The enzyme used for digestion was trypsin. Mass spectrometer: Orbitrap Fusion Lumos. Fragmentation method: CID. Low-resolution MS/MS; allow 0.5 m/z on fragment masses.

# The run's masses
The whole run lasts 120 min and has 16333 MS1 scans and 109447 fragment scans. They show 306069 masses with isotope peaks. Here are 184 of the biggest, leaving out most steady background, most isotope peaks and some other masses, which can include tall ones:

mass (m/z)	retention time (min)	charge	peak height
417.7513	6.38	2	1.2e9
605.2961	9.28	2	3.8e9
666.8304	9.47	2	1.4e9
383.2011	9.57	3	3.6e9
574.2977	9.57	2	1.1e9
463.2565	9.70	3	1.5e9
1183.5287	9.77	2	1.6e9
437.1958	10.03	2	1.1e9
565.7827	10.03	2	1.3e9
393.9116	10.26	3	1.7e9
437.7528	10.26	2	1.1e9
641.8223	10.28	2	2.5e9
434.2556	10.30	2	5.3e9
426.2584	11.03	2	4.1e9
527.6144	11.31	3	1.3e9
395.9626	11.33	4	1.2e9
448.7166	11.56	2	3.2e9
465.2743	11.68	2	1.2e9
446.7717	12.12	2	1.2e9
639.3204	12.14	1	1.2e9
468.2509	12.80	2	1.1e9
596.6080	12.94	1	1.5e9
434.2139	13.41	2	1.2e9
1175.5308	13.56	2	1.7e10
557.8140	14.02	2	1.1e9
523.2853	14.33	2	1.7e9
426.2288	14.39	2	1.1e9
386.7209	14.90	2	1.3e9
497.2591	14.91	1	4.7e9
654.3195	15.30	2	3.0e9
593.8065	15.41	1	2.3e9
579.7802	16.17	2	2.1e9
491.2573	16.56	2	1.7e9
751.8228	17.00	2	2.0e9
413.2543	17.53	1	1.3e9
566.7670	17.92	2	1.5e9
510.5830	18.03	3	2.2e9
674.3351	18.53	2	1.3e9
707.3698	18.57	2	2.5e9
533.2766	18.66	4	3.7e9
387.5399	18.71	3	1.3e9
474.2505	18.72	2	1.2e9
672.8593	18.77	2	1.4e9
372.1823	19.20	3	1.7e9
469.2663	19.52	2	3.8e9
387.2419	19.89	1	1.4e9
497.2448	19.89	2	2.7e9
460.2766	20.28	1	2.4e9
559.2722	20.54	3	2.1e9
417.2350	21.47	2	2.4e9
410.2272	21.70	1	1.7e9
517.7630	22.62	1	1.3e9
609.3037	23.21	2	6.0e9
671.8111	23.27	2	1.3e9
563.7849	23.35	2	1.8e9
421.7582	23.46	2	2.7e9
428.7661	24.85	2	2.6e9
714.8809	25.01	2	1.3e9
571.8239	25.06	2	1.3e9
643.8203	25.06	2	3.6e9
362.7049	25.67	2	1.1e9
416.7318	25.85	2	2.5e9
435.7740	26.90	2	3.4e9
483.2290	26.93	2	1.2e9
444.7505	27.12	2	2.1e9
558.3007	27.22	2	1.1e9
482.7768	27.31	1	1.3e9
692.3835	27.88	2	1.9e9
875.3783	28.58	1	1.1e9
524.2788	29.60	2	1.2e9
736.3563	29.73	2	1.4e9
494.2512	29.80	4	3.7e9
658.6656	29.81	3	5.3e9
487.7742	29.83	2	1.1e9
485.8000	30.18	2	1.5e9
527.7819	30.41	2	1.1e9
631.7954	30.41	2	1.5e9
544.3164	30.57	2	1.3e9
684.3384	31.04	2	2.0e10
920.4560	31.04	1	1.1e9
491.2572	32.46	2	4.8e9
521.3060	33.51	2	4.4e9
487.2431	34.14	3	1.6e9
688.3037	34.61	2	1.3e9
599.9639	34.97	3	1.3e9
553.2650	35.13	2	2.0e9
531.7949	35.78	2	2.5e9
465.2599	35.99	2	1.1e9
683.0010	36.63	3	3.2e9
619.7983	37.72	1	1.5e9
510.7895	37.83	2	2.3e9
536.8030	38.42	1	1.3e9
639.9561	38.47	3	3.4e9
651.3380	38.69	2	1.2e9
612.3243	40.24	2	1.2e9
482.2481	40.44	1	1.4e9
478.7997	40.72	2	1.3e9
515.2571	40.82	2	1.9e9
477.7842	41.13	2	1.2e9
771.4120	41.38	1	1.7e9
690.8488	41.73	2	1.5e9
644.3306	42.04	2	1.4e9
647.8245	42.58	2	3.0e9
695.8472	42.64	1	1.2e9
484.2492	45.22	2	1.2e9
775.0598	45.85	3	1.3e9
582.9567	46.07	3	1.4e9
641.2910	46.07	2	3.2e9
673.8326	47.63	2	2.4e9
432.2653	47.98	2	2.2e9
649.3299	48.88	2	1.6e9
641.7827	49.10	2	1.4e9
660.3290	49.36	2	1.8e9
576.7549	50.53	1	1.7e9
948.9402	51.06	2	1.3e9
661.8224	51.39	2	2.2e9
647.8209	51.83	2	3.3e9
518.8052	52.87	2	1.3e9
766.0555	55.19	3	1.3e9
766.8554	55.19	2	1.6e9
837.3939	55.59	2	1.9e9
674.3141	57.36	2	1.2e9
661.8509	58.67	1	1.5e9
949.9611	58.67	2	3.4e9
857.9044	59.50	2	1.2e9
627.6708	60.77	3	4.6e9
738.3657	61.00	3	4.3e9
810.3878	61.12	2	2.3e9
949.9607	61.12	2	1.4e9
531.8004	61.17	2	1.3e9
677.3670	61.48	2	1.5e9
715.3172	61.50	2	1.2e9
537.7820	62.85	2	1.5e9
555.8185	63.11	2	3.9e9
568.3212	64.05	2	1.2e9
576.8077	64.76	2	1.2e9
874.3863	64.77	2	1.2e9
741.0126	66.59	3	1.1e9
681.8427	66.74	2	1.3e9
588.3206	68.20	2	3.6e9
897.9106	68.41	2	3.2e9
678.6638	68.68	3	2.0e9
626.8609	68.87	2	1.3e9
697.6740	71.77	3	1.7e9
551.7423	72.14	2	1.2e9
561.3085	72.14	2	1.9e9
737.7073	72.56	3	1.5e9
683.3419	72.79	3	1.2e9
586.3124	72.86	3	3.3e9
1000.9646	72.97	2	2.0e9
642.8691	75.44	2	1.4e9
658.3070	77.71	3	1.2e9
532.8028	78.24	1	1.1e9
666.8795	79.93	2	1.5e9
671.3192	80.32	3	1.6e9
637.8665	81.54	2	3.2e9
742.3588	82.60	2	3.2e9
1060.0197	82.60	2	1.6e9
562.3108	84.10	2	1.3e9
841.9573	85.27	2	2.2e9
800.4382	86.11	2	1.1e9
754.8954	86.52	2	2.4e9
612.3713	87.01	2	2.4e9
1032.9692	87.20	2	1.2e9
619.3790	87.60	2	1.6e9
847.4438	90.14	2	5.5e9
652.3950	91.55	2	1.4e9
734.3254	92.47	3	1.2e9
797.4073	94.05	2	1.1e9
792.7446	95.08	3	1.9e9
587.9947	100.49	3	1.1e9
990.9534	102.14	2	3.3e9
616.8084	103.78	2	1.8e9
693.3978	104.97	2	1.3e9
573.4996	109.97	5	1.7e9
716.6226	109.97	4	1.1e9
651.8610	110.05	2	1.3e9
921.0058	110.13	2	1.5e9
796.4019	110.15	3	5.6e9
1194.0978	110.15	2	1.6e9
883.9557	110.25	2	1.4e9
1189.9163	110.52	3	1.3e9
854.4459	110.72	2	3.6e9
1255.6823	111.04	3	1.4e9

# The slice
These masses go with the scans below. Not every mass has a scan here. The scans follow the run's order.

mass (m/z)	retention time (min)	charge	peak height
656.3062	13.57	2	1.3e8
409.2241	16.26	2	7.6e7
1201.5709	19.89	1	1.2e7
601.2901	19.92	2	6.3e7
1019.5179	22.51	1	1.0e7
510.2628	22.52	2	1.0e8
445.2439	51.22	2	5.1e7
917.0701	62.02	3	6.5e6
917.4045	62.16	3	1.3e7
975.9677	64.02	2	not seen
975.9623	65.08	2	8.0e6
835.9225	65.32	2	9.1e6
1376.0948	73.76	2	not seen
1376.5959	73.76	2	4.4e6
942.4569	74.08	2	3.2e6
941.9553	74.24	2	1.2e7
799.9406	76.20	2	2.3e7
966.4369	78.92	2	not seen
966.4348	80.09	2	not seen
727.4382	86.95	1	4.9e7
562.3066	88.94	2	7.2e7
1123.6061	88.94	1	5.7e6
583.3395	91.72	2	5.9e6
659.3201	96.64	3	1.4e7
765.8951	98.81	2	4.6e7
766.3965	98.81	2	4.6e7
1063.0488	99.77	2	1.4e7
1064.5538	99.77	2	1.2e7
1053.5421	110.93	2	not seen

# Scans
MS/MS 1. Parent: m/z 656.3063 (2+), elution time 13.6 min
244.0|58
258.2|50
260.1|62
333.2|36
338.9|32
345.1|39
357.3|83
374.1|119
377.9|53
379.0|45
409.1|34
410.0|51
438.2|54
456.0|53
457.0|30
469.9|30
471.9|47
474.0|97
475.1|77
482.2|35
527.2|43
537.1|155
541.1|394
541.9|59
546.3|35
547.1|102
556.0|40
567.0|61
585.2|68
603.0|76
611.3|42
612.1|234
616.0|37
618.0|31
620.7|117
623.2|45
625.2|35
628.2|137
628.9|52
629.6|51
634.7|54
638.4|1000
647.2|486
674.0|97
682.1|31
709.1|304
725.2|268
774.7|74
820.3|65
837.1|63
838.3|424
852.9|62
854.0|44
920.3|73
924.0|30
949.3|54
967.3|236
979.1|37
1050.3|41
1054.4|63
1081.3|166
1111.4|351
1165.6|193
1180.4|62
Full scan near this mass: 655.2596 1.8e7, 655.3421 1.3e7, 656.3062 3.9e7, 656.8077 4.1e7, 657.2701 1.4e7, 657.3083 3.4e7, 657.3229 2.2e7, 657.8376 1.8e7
Ranking: {"AEGSEEATYNLK": 0.99}
Fragment assignments:
638.4: y5
647.2: parent-H2O++
838.3: y7
1111.4: y10
709.1: y6
967.3: y8
612.1: y11-H2O++ or y11-NH3++
537.1: y4
374.1: y3
620.7: y11++
547.1: y10-H2O++
474.0: b5
674.0: b7
603.0: b6
920.3: b9-H2O
820.3: y7-H2O
1054.4: y9
260.1: y2
949.3: y8-H2O
456.0: b5-H2O
345.1: b4

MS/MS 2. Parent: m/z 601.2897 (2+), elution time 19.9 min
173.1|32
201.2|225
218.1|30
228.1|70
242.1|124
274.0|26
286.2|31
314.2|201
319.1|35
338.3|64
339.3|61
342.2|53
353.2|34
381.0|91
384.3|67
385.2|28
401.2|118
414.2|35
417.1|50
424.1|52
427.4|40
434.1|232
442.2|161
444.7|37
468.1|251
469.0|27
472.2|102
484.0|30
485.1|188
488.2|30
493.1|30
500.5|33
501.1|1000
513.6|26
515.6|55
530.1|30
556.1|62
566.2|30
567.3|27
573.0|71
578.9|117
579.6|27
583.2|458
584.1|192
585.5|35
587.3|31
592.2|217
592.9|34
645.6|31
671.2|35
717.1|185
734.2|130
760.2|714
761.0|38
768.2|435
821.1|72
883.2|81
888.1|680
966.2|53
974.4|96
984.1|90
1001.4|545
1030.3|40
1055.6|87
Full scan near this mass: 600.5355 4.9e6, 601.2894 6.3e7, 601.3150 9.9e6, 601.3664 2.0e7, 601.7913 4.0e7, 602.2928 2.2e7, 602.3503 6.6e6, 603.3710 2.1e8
Ranking: {"AEIQYESYAK": 0.99}
Fragment assignments:
501.1: y8++
760.2: y6
888.1: y7
1001.4: y8
468.1: y4
201.2: b2 or y2-NH3
592.2: parent-H2O++
314.2: b3
717.1: b6-NH3
442.2: b4
734.2: b6
381.0: y3
984.1: b8
821.1: b7
966.2: b8-H2O
424.1: b4-H2O
761.0: y6 13C
444.7: y7++
414.2: a4
218.1: y2
469.0: y4 13C

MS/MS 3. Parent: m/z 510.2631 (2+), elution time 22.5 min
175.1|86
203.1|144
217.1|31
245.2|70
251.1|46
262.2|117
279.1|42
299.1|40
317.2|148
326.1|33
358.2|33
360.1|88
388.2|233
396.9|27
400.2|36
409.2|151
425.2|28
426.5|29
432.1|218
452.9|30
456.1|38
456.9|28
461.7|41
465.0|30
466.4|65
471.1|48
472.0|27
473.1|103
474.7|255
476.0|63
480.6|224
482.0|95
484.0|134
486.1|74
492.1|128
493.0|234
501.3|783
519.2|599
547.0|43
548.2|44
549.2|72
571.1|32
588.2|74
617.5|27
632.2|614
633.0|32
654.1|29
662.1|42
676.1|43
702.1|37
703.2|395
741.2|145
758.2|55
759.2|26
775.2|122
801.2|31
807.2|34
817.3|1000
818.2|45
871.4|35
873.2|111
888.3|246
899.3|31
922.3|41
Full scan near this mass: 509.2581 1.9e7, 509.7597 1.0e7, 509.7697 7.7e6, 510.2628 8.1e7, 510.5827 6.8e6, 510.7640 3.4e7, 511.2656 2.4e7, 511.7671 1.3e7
Ranking: {"MANALSGIDK": 0.99}
Fragment assignments:
817.3: y8
501.3: parent-H2O++
632.2: y6
519.2: y5
703.2: y7
888.3: y9
388.2: b4
432.1: y4
409.2: y8++
317.2: b3
741.2: b8-NH3
203.1: b2
484.0: b5-NH3
262.2: y2
873.2: b9
473.1: a5
360.1: a4
175.1: a2
588.2: b6
758.2: b8
818.2: y8 13C
299.1: b3-H2O
871.4: y9-NH3
358.2: y3-NH3
633.0: y6 13C
571.1: b6-NH3
759.2: b8 13C

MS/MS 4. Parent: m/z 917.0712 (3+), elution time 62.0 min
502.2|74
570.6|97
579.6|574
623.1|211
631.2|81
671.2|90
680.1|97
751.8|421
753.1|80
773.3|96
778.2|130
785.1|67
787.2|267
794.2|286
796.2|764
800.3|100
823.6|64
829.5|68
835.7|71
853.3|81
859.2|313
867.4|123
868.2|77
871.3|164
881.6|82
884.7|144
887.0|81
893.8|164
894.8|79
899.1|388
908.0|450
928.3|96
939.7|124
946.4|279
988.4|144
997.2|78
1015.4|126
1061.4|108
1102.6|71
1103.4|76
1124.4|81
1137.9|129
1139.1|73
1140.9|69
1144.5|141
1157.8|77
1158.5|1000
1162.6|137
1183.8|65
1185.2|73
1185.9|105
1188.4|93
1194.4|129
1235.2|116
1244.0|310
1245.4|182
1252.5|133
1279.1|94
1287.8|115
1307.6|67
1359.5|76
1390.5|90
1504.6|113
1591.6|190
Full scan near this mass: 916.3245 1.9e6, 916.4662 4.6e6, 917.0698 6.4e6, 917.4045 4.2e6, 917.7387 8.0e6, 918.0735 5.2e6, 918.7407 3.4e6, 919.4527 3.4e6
Ranking: {"YVVISHTAGSFC[Nethylmaleimide]NSPDSC[Nethylmaleimide]EQQAR": 0.99}
Fragment assignments:
1158.5: y9
796.2: b14++
579.6: y9++
859.2: y6
1244.0: y21++
794.2: y12++
946.4: y7
787.2: b14-H2O++
623.1: y10++
1591.6: b14
1245.4: y10
871.3: b8
1144.5: b11-H2O
1162.6: b11
1252.5: b21++
1194.4: y20++
1137.9: y19++
1015.4: b10
939.7: y15++
1287.8: b22++
1504.6: b13
1061.4: y8
800.3: b7
680.1: y11++
928.3: b9 or y7-H2O
1279.1: b22-H2O++
1188.4: b20++
671.2: y11-H2O++ or a6
1390.5: b12
631.2: y5
853.3: b8-H2O
1124.4: b19++
1359.5: y11
502.2: y4

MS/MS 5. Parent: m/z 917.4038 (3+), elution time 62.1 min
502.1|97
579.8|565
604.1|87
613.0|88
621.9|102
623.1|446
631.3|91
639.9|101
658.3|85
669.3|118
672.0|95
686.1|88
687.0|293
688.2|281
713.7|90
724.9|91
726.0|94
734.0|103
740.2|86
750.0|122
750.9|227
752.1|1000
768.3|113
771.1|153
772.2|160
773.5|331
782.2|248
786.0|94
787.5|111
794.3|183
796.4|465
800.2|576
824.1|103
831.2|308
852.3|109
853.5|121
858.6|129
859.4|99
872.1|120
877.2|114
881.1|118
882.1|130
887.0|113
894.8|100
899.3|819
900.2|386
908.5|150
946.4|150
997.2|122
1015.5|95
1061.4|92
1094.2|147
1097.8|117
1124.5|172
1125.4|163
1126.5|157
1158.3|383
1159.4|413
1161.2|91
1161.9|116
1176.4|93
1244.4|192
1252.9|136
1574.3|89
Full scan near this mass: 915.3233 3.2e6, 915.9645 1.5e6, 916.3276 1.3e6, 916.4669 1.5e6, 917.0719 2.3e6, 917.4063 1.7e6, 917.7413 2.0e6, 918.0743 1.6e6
Ranking: {"YVVISHTAGSFC[Nethylmaleimide]NSPDSC[Nethylmaleimide]EQQAR isolated at M+1": 0.99}
Fragment assignments:
800.2: b7
579.8: y9++
796.4: b14++
623.1: y10++
1158.3: y9
782.2: b7-H2O
794.3: y12++
1124.5: b19++
946.4: y7
1094.2: y18++
1252.9: b21++
787.5: b14-H2O++
502.1: y4
1015.5: b10
1061.4: y8
631.3: y5

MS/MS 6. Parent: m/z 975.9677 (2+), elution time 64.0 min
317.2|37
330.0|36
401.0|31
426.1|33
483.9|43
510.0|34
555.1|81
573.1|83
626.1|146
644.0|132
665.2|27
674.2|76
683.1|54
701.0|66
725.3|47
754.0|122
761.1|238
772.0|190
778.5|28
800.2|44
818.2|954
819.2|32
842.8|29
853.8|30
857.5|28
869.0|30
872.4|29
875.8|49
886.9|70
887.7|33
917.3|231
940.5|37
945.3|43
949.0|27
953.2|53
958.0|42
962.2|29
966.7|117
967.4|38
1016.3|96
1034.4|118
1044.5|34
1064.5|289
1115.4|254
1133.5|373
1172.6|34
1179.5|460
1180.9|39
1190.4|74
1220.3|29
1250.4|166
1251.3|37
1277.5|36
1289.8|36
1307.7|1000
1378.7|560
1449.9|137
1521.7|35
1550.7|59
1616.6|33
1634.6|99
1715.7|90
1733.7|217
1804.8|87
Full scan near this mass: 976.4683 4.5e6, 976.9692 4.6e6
Ranking: {"AEEATAAGADFVGSDELVAK": 0.99}
Fragment assignments:
1307.7: y13
818.2: y8
1378.7: y14
1179.5: y11
1133.5: b12
1064.5: y10
1115.4: b12-H2O
761.1: y7
917.3: y9
1733.7: b18
772.0: b9
1250.4: y12
626.1: b7-H2O
1449.9: y15
644.0: b7
754.0: b9-H2O
1034.4: b11
966.7: parent-H2O++
1634.6: b17
1016.3: b11-H2O
1715.7: b18-H2O
1804.8: b19
573.1: b6
555.1: b6-H2O
674.2: y6
1190.4: b13
701.0: b8
1550.7: y16
683.1: b8-H2O
875.8: y18++
725.3: y15++
800.2: y8-H2O
483.9: b5-H2O
940.5: y19++
1251.3: y12 13C
317.2: y3
1277.5: b14
330.0: b3
1521.7: b16
1172.6: b13-H2O
1616.6: b17-H2O
819.2: y8 13C
401.0: b4

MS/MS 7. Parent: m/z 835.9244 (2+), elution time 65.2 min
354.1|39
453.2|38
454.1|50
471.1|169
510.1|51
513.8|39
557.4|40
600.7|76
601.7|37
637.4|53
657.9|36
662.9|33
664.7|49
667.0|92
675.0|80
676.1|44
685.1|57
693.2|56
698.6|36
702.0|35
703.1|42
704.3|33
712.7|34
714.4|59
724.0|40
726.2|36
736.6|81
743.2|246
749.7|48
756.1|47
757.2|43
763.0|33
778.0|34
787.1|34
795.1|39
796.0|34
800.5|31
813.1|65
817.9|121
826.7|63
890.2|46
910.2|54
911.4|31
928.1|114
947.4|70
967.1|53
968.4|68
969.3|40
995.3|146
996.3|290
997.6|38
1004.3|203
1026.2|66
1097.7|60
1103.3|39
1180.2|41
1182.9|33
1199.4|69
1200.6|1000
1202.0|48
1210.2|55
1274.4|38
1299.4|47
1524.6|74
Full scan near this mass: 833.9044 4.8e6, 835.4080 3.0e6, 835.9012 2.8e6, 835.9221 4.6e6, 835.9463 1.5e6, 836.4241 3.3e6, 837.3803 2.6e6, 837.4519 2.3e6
Ranking: {"GDLGQPVGGFPEELQK": 0.99}
Fragment assignments:
1200.6: y11
743.2: y6
1004.3: y9
471.1: b5
928.1: b10
667.0: b7
600.7: y11++
1524.6: b15
947.4: y8
693.2: y13++
910.2: b10-H2O
454.1: b5-NH3
664.7: y12++
890.2: y7
1103.3: y10
726.2: y6-NH3

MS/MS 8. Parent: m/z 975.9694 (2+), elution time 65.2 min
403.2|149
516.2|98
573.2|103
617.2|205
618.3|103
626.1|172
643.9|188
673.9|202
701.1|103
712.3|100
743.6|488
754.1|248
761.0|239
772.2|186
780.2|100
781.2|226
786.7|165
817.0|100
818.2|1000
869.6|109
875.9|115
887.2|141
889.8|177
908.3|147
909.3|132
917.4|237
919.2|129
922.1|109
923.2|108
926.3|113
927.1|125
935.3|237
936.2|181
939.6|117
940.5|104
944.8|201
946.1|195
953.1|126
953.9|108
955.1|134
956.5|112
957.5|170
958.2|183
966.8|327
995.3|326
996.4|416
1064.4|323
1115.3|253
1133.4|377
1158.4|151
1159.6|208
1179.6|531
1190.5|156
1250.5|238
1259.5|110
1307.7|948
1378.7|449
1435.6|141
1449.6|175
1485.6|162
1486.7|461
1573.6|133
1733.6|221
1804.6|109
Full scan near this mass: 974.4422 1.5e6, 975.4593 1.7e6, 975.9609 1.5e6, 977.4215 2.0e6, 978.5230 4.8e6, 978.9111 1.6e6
Same precursor as scan 6. Shared peaks include that scan's y9, y10, y11, y12, y13, y14, y15 and y18++.
Ranking: {"AEEATAAGADFVGSDELVAK": 0.99}
Fragment assignments:
818.2: y8
1307.7: y13
1179.6: y11
1378.7: y14
1133.4: b12
966.8: parent-H2O++
1064.4: y10
1115.3: b12-H2O
754.1: b9-H2O
1250.5: y12
917.4: y9
1733.6: b18
643.9: b7
772.2: b9
1449.6: y15
626.1: b7-H2O
1190.5: b13
887.2: b10
875.9: y18++
1259.5: b14-H2O
1804.6: b19
701.1: b8
573.2: b6

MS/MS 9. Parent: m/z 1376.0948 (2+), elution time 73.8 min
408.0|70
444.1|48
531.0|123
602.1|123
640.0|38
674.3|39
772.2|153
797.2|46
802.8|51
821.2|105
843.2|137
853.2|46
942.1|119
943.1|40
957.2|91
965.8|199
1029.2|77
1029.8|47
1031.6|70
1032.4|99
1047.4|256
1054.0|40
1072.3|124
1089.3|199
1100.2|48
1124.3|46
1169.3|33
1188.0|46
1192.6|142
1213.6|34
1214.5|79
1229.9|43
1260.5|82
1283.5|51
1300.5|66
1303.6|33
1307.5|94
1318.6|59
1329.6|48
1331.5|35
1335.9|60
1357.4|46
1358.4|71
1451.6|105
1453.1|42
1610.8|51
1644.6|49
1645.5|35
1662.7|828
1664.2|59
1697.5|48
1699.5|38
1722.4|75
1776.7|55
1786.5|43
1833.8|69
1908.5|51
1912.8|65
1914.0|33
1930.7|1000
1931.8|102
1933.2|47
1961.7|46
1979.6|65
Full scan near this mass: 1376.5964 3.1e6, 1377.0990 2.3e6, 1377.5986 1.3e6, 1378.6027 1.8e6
Ranking: {"YSYDEYPGNPNGSDYSVAGLASPDGR": 0.99}
Fragment assignments:
1930.7: y20
1662.7: y17
1047.4: y21++
965.8: y20++
1089.3: b9
772.2: y8
1192.6: y12
843.2: y9
1072.3: b9-NH3
531.0: y5
602.1: y6
942.1: y10
821.2: b6
1451.6: y15
1931.8: y20 13C
1307.5: y13
957.2: b8-H2O
1029.2: y11
1722.4: b15
1833.8: y19
1300.5: b11
1979.6: b18
1912.8: y20-H2O
1776.7: y18
1908.5: b17
1644.6: y17-H2O
1329.6: a12
444.1: y4
1357.4: b12
1961.7: b18-H2O
943.1: y10 13C
640.0: b5-H2O
1169.3: b10-NH3

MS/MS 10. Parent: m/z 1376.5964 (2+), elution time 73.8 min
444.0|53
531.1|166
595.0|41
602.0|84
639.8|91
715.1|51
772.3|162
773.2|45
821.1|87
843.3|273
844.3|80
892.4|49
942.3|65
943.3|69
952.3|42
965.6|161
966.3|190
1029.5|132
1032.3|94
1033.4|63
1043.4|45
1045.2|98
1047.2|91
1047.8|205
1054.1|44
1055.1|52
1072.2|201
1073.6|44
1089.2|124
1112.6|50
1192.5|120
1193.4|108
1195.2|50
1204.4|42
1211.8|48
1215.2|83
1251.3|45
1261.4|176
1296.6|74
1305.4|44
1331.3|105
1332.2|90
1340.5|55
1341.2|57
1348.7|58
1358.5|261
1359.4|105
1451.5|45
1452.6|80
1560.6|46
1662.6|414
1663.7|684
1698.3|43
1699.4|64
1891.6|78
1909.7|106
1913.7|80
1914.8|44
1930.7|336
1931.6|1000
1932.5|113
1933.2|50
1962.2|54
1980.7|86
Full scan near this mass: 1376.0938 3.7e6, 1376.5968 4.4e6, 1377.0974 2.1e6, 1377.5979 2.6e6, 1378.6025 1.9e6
Relative to scan 9, the neutral mass is about 1.00 Da heavier. Recurring here: scan 9's y5, y8, y9, y10, y11, y12, y15 and y21++.
Ranking: {"YSYDEYPGNPN[Deamidated]GSDYSVAGLASPDGR": 0.85, "YSYDEYPGN[Deamidated]PNGSDYSVAGLASPDGR": 0.05}
Fragment assignments, taking the likeliest candidate:
1931.6: y20
1663.7: y17
843.3: y9
1358.5: b12
1047.8: y21++
1072.2: b9-NH3
966.3: y20++
531.1: y5
772.3: y8
1029.5: y11
1089.2: b9
1192.5: y12
1932.5: y20 13C
1193.4: y12 13C
1909.7: b17
1359.4: b12 13C
821.1: b6
1980.7: b18
844.3: y9 13C
1913.7: y20-H2O
1891.6: b17-H2O
942.3: y10
1340.5: b12-H2O
444.0: y4
1112.6: y22++
1560.6: b14
773.2: y8 13C
1451.5: y15

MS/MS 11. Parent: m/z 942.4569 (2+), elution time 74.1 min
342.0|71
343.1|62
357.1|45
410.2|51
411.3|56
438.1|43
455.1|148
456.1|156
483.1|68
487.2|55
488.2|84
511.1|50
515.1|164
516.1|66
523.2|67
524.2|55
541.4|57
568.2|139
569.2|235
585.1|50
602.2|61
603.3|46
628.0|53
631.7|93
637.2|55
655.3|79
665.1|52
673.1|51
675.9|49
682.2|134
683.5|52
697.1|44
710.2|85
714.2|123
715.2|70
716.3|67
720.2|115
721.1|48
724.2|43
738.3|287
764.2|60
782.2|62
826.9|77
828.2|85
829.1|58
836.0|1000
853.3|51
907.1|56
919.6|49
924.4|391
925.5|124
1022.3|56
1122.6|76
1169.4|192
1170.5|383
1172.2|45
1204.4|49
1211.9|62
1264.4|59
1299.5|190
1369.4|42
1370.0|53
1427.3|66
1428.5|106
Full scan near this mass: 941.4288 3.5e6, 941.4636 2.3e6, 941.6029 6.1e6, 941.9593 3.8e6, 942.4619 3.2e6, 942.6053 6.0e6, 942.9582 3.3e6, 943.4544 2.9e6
Ranking: {"ENIVEEPEDSLLGPADR isolated at M+1": 0.60, "something else": 0.40}
Fragment assignments:
1169.4: y11
515.1: y5
456.1: b4
568.2: b5-NH3
714.2: b6
828.2: y8
715.2: b6 13C
516.1: y5 13C
829.1: y8 13C
585.1: b5
357.1: b3
697.1: b6-NH3
438.1: b4-H2O
724.2: y7-NH3

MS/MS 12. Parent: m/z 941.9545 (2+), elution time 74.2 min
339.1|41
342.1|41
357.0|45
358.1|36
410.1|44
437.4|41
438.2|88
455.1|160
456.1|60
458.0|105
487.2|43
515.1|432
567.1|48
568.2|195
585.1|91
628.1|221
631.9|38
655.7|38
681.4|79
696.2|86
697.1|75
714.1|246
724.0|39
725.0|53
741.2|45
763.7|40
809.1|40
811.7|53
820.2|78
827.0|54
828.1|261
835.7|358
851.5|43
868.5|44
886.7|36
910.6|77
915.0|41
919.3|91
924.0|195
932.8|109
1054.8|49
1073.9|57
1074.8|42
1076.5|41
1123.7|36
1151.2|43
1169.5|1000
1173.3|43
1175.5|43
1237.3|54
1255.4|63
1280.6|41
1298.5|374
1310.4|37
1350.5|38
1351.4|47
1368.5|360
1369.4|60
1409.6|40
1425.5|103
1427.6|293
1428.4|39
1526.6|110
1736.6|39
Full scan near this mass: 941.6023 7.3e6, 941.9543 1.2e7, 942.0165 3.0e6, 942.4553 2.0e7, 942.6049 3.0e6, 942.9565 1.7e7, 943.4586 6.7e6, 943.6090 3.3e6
Ranking: {"ENIVEEPEDSLLGPADR": 0.99}
Fragment assignments:
1169.5: y11
515.1: y5
1298.5: y12
1368.5: b12
1427.6: y13
714.1: b6
628.1: y6
568.2: b5-NH3
1526.6: y14
932.8: parent-H2O++
458.0: y4
1425.5: b13
585.1: b5
438.2: b4-H2O
696.2: b6-H2O
820.2: y15++
1255.4: b11
1369.4: b12 13C
456.1: b4
1237.3: b11-H2O
567.1: b5-H2O
1351.4: b12-NH3
357.0: b3
741.2: y7
339.1: b3-H2O
1280.6: y12-H2O
763.7: y14++
1409.6: y13-H2O
1736.6: y16-NH3
1428.4: y13 13C
1350.5: b12-H2O

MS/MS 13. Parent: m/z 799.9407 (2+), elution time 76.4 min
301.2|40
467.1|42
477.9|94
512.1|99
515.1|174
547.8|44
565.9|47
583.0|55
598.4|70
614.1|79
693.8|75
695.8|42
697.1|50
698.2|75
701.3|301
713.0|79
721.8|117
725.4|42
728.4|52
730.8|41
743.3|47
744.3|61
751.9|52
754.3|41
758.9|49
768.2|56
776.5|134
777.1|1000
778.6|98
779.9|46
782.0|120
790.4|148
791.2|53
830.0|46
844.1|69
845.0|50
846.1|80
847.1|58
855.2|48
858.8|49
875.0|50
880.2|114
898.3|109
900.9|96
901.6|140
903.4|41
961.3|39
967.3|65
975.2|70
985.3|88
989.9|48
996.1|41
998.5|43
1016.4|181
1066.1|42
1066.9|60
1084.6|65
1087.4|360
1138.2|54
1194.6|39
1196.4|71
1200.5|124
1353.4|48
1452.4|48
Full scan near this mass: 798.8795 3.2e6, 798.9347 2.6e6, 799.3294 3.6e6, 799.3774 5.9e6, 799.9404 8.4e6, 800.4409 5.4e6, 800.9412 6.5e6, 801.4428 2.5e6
Ranking: {"GVNQLADTVSVTLGPK": 0.99}
Fragment assignments:
1087.4: y11
701.3: y7
1016.4: y10
515.1: y5
1200.5: y12
721.8: y14++
880.2: b9-H2O
898.3: b9
512.1: b5
985.3: b10
698.2: b7
967.3: b10-H2O

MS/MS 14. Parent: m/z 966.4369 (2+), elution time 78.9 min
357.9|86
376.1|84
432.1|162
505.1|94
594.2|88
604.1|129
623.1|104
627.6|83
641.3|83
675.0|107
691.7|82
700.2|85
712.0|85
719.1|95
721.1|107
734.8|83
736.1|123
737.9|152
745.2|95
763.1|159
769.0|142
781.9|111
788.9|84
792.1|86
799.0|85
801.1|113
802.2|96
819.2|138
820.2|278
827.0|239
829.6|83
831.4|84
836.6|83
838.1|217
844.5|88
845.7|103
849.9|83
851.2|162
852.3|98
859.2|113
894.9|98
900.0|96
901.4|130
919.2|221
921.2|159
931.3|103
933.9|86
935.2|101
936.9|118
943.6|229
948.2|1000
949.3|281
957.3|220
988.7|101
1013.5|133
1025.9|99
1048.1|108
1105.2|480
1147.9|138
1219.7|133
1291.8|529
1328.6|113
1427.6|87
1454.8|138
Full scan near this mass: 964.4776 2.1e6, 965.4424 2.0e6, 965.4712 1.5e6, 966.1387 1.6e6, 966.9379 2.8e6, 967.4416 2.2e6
Ranking: {"FGESGYWGESLDVEASAK": 0.99}
Fragment assignments:
1291.8: y12
1105.2: y11
827.0: b7
919.2: y9
957.3: parent-H2O++
604.1: y6
623.1: b6-H2O
719.1: y7
505.1: y5
1427.6: b13
357.9: y4-H2O
376.1: y4

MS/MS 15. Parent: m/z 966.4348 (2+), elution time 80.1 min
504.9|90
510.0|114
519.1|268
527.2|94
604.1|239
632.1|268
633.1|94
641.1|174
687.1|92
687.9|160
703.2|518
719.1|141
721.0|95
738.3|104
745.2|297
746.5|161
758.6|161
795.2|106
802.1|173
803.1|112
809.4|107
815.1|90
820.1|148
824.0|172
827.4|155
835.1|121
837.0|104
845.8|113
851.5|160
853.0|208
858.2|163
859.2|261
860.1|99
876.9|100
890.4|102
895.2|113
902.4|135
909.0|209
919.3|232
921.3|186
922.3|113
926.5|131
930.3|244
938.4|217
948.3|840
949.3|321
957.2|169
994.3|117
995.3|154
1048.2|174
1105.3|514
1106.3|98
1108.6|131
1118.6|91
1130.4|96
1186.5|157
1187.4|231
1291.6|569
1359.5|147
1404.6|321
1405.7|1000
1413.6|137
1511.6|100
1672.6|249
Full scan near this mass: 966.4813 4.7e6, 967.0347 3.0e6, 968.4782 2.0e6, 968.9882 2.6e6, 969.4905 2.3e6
The same precursor as scan 14. The peaks in common include scan 14's y5, y6, y7, y9, y11 and y12.
Ranking: {"FGESGYWGESLDVEASAK": 0.90}
Fragment assignments:
1291.6: y12
1105.3: y11
604.1: y6
919.3: y9
641.1: b6
1048.2: y10
957.2: parent-H2O++
995.3: b9-H2O
719.1: y7
902.4: y9-NH3
1511.6: y14
1106.3: y11 13C
815.1: y8-NH3
504.9: y5

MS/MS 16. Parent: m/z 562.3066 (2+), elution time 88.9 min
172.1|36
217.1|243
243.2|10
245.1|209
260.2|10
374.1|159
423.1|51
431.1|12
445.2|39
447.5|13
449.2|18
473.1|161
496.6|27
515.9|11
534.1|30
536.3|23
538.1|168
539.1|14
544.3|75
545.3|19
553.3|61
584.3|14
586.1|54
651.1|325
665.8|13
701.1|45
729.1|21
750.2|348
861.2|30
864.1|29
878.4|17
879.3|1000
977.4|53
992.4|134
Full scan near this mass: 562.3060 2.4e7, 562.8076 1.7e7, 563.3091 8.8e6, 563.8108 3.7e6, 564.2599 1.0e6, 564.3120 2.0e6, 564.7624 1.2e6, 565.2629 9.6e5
Ranking: {"MLEVIDYLK": 0.99}
Fragment assignments:
879.3: y7
750.2: y6
651.1: y5
217.1: a2
245.1: b2
538.1: y4
473.1: b4
374.1: b3
992.4: y8
553.3: parent-H2O++
586.1: b5
977.4: b8
423.1: y3
701.1: b6
445.2: a4
861.2: y7-H2O
864.1: b7
496.6: y8++
539.1: y4 13C

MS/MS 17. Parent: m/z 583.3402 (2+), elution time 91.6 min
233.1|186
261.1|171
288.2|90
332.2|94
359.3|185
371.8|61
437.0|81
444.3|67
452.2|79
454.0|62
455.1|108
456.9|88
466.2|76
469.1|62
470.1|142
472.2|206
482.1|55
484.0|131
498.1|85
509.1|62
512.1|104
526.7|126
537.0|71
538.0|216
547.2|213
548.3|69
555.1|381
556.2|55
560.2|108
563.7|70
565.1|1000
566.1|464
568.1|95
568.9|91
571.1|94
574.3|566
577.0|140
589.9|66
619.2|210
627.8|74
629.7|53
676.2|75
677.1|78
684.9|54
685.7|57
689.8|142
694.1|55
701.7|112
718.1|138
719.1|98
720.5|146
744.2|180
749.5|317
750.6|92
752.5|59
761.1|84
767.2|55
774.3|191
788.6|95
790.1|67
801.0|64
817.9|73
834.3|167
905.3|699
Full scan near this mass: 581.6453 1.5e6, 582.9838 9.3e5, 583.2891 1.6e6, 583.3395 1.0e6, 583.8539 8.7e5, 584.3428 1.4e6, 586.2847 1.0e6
Ranking: {"LFANTFLALR": 0.99}
Fragment assignments:
905.3: y8
574.3: parent-H2O++
547.2: b5
619.2: y5
472.2: y4
233.1: a2
359.3: y3
261.1: b2
834.3: y7
720.5: y6
526.7: y9++
455.1: y4-NH3
332.2: b3
288.2: y2
677.1: b6-NH3
676.2: b6-H2O
548.3: b5 13C
694.1: b6

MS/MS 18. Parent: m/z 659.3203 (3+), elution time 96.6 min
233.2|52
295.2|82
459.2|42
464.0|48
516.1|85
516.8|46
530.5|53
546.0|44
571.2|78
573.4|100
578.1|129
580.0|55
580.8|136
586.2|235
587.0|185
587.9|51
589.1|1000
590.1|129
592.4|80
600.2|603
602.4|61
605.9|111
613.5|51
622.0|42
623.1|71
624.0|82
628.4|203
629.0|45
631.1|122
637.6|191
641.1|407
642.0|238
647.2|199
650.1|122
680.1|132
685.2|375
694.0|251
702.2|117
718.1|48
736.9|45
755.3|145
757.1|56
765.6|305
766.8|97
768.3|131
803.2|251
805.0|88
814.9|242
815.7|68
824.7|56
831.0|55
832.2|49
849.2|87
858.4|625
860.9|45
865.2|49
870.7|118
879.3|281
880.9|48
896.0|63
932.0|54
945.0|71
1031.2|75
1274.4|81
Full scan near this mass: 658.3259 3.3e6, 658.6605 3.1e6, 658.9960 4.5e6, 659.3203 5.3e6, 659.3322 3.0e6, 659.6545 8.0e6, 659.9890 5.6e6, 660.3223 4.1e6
Ranking: {"LFTFHADIC[Nethylmaleimide]TLPDTEK": 0.90}
Fragment assignments:
589.1: y5
858.4: y14++
803.2: y7
628.4: b5-H2O
637.6: b10++
590.1: y5 13C
702.2: y6
516.1: y8++
295.2: y5++
1274.4: b10
571.2: y5-H2O
932.0: y15++
233.2: a2

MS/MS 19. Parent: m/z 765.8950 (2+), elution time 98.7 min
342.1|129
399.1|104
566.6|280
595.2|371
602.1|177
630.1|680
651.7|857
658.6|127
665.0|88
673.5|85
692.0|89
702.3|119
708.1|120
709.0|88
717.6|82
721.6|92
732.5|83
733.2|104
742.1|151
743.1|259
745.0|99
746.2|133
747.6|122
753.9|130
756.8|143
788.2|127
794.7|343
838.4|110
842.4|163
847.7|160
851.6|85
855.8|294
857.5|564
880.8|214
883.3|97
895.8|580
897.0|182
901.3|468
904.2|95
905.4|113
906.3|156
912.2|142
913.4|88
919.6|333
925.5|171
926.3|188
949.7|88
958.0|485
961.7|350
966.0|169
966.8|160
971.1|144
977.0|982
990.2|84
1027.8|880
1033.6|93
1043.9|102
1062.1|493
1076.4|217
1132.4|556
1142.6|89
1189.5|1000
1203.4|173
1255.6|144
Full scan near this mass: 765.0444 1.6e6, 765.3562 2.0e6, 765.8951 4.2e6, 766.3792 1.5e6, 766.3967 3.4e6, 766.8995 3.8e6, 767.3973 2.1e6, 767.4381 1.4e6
Ranking: {"DLIGPEYLPAWEK": 0.99}
Fragment assignments:
1189.5: y10
651.7: y11++
630.1: y5
1132.4: y9
901.3: b8
595.2: y10++
906.3: y7
1255.6: b11
756.8: parent-H2O++
342.1: b3
788.2: b7
399.1: b4
883.3: b8-H2O

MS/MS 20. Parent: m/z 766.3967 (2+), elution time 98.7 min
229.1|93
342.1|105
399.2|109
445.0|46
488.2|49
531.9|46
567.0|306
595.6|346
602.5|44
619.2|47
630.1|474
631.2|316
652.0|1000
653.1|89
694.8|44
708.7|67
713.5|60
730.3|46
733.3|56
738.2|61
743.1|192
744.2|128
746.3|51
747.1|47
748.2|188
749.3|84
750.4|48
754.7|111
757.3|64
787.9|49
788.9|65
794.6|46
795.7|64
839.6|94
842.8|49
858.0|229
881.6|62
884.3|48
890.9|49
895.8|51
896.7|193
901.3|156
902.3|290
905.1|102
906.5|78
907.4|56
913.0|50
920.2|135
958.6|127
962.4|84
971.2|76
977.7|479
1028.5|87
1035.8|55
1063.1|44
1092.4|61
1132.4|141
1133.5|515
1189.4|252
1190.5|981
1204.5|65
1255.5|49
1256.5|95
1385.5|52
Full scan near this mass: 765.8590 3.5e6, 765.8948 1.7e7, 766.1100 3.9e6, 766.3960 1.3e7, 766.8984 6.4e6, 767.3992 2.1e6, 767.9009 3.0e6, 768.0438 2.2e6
Ranking: {"DLIGPEYLPAWEK isolated at M+1": 0.99}
Fragment assignments:
652.0: y11++
630.1: y5
595.6: y10++
567.0: y9++
1189.4: y10
743.1: y6
901.3: b8
1132.4: y9
399.2: b4
342.1: b3
229.1: b2
1255.5: b11
445.0: y3-NH3

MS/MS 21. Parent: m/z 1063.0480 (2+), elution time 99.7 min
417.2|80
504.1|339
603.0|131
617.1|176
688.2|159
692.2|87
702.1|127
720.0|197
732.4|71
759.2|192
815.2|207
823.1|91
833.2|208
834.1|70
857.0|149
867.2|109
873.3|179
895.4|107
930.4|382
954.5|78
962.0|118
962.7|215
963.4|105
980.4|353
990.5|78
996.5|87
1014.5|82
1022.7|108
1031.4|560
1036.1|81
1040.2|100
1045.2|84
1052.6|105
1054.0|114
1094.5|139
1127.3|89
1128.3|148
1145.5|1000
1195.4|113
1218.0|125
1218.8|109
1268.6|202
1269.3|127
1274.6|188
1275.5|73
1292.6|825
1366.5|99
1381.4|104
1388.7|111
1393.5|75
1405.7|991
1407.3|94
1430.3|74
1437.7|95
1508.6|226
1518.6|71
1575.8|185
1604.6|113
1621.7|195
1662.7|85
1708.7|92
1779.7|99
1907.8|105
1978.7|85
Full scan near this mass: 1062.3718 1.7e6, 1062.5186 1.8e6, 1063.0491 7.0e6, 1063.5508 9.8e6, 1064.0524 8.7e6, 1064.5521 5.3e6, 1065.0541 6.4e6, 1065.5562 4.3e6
Ranking: {"VTFDSGILFNTGNAALSAQAK": 0.99}
Fragment assignments:
1145.5: y12
1405.7: y14
1292.6: y13
1031.4: y11
930.4: y10
980.4: b9
504.1: y5
1508.6: b15
833.2: b8
815.2: b8-H2O
1621.7: b16
759.2: y8
1274.6: y13-H2O
1575.8: y16
873.3: y9
617.1: y6
688.2: y7
1094.5: b10
702.1: b7-H2O
1054.0: parent-H2O++
1195.4: b11
1604.6: b16-NH3
1907.8: b19
1779.7: b18
1366.5: b13
1437.7: b14
1708.7: b17
692.2: a7
1978.7: b20
1662.7: y17
1014.5: y11-NH3
417.2: y4
1518.6: y15
834.1: b8 13C

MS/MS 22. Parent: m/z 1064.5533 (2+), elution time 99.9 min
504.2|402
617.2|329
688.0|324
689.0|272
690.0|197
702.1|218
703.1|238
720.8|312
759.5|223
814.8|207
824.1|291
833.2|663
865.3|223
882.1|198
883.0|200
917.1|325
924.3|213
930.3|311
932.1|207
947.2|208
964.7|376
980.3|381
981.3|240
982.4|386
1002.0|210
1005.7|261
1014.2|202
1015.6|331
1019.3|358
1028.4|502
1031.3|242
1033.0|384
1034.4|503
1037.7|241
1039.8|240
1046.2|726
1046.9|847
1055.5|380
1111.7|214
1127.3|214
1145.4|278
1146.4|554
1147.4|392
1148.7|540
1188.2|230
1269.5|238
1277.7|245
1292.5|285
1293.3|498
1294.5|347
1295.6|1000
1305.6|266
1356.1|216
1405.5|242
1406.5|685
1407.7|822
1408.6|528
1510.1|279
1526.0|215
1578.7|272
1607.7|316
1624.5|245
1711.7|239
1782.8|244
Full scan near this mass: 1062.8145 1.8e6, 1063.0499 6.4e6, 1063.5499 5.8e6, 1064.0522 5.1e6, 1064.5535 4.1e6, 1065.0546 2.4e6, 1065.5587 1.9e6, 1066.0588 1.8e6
Ranking: {"VTFDSGILFNTGNAALSAQAK isolated at M+3": 0.85, "VTFDSGILFN[Deamidated]TGNAALSAQAK isolated at M+2": 0.05}
The 1 Da shift has two readings: isotope or deamidation.
Fragment assignments, taking the likeliest candidate:
833.2: b8
504.2: y5
980.3: b9
617.2: y6
688.0: y7
930.3: y10
1292.5: y13
1145.4: y12
1405.5: y14
1031.3: y11
981.3: b9 13C
702.1: b7-H2O
1127.3: y12-H2O

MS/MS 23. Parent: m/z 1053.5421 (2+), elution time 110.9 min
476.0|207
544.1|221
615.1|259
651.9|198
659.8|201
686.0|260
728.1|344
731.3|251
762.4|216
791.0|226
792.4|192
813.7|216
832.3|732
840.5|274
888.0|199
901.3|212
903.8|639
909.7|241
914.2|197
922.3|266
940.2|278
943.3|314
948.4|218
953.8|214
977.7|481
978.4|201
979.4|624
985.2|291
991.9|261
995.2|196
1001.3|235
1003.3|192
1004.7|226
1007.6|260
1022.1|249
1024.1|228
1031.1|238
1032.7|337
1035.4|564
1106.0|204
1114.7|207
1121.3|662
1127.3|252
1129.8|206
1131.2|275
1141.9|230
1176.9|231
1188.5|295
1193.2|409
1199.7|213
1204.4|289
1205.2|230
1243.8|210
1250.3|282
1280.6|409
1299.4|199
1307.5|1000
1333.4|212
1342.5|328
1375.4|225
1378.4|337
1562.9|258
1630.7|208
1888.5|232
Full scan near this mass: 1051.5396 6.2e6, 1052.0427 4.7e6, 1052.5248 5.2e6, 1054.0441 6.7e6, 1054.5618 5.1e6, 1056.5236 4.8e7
Ranking: {"MLADIAIADAAAFTALAEEAK": 0.99}
Fragment assignments:
1307.5: y13
832.3: y8
1121.3: y11
979.4: y9
728.1: b7
1378.4: y14
985.2: b10
615.1: b6
1127.3: b12
731.3: y7
1375.4: b14
544.1: b5
1630.7: b17
476.0: y4
914.2: b9

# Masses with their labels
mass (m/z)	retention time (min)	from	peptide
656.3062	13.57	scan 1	AEGSEEATYNLK
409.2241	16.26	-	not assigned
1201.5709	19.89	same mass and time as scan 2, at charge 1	AEIQYESYAK
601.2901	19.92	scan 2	AEIQYESYAK
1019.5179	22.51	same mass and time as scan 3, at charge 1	MANALSGIDK
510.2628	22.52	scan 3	MANALSGIDK
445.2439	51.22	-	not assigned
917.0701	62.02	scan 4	YVVISHTAGSFC[Nethylmaleimide]NSPDSC[Nethylmaleimide]EQQAR
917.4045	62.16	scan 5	YVVISHTAGSFC[Nethylmaleimide]NSPDSC[Nethylmaleimide]EQQAR isolated at M+1
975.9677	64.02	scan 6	AEEATAAGADFVGSDELVAK
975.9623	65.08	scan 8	AEEATAAGADFVGSDELVAK
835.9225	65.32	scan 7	GDLGQPVGGFPEELQK
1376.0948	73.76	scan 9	YSYDEYPGNPNGSDYSVAGLASPDGR
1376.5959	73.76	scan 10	YSYDEYPGNPN[Deamidated]GSDYSVAGLASPDGR
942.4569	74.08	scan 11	ENIVEEPEDSLLGPADR isolated at M+1 (uncertain)
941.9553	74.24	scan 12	ENIVEEPEDSLLGPADR
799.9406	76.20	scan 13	GVNQLADTVSVTLGPK
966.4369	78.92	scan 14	FGESGYWGESLDVEASAK
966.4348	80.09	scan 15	FGESGYWGESLDVEASAK
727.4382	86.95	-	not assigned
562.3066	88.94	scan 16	MLEVIDYLK
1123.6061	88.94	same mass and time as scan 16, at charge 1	MLEVIDYLK
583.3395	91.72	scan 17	LFANTFLALR
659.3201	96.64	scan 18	LFTFHADIC[Nethylmaleimide]TLPDTEK
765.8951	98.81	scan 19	DLIGPEYLPAWEK
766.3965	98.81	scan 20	DLIGPEYLPAWEK isolated at M+1
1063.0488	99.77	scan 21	VTFDSGILFNTGNAALSAQAK
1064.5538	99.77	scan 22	VTFDSGILFNTGNAALSAQAK isolated at M+3
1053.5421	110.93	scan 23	MLADIAIADAAAFTALAEEAK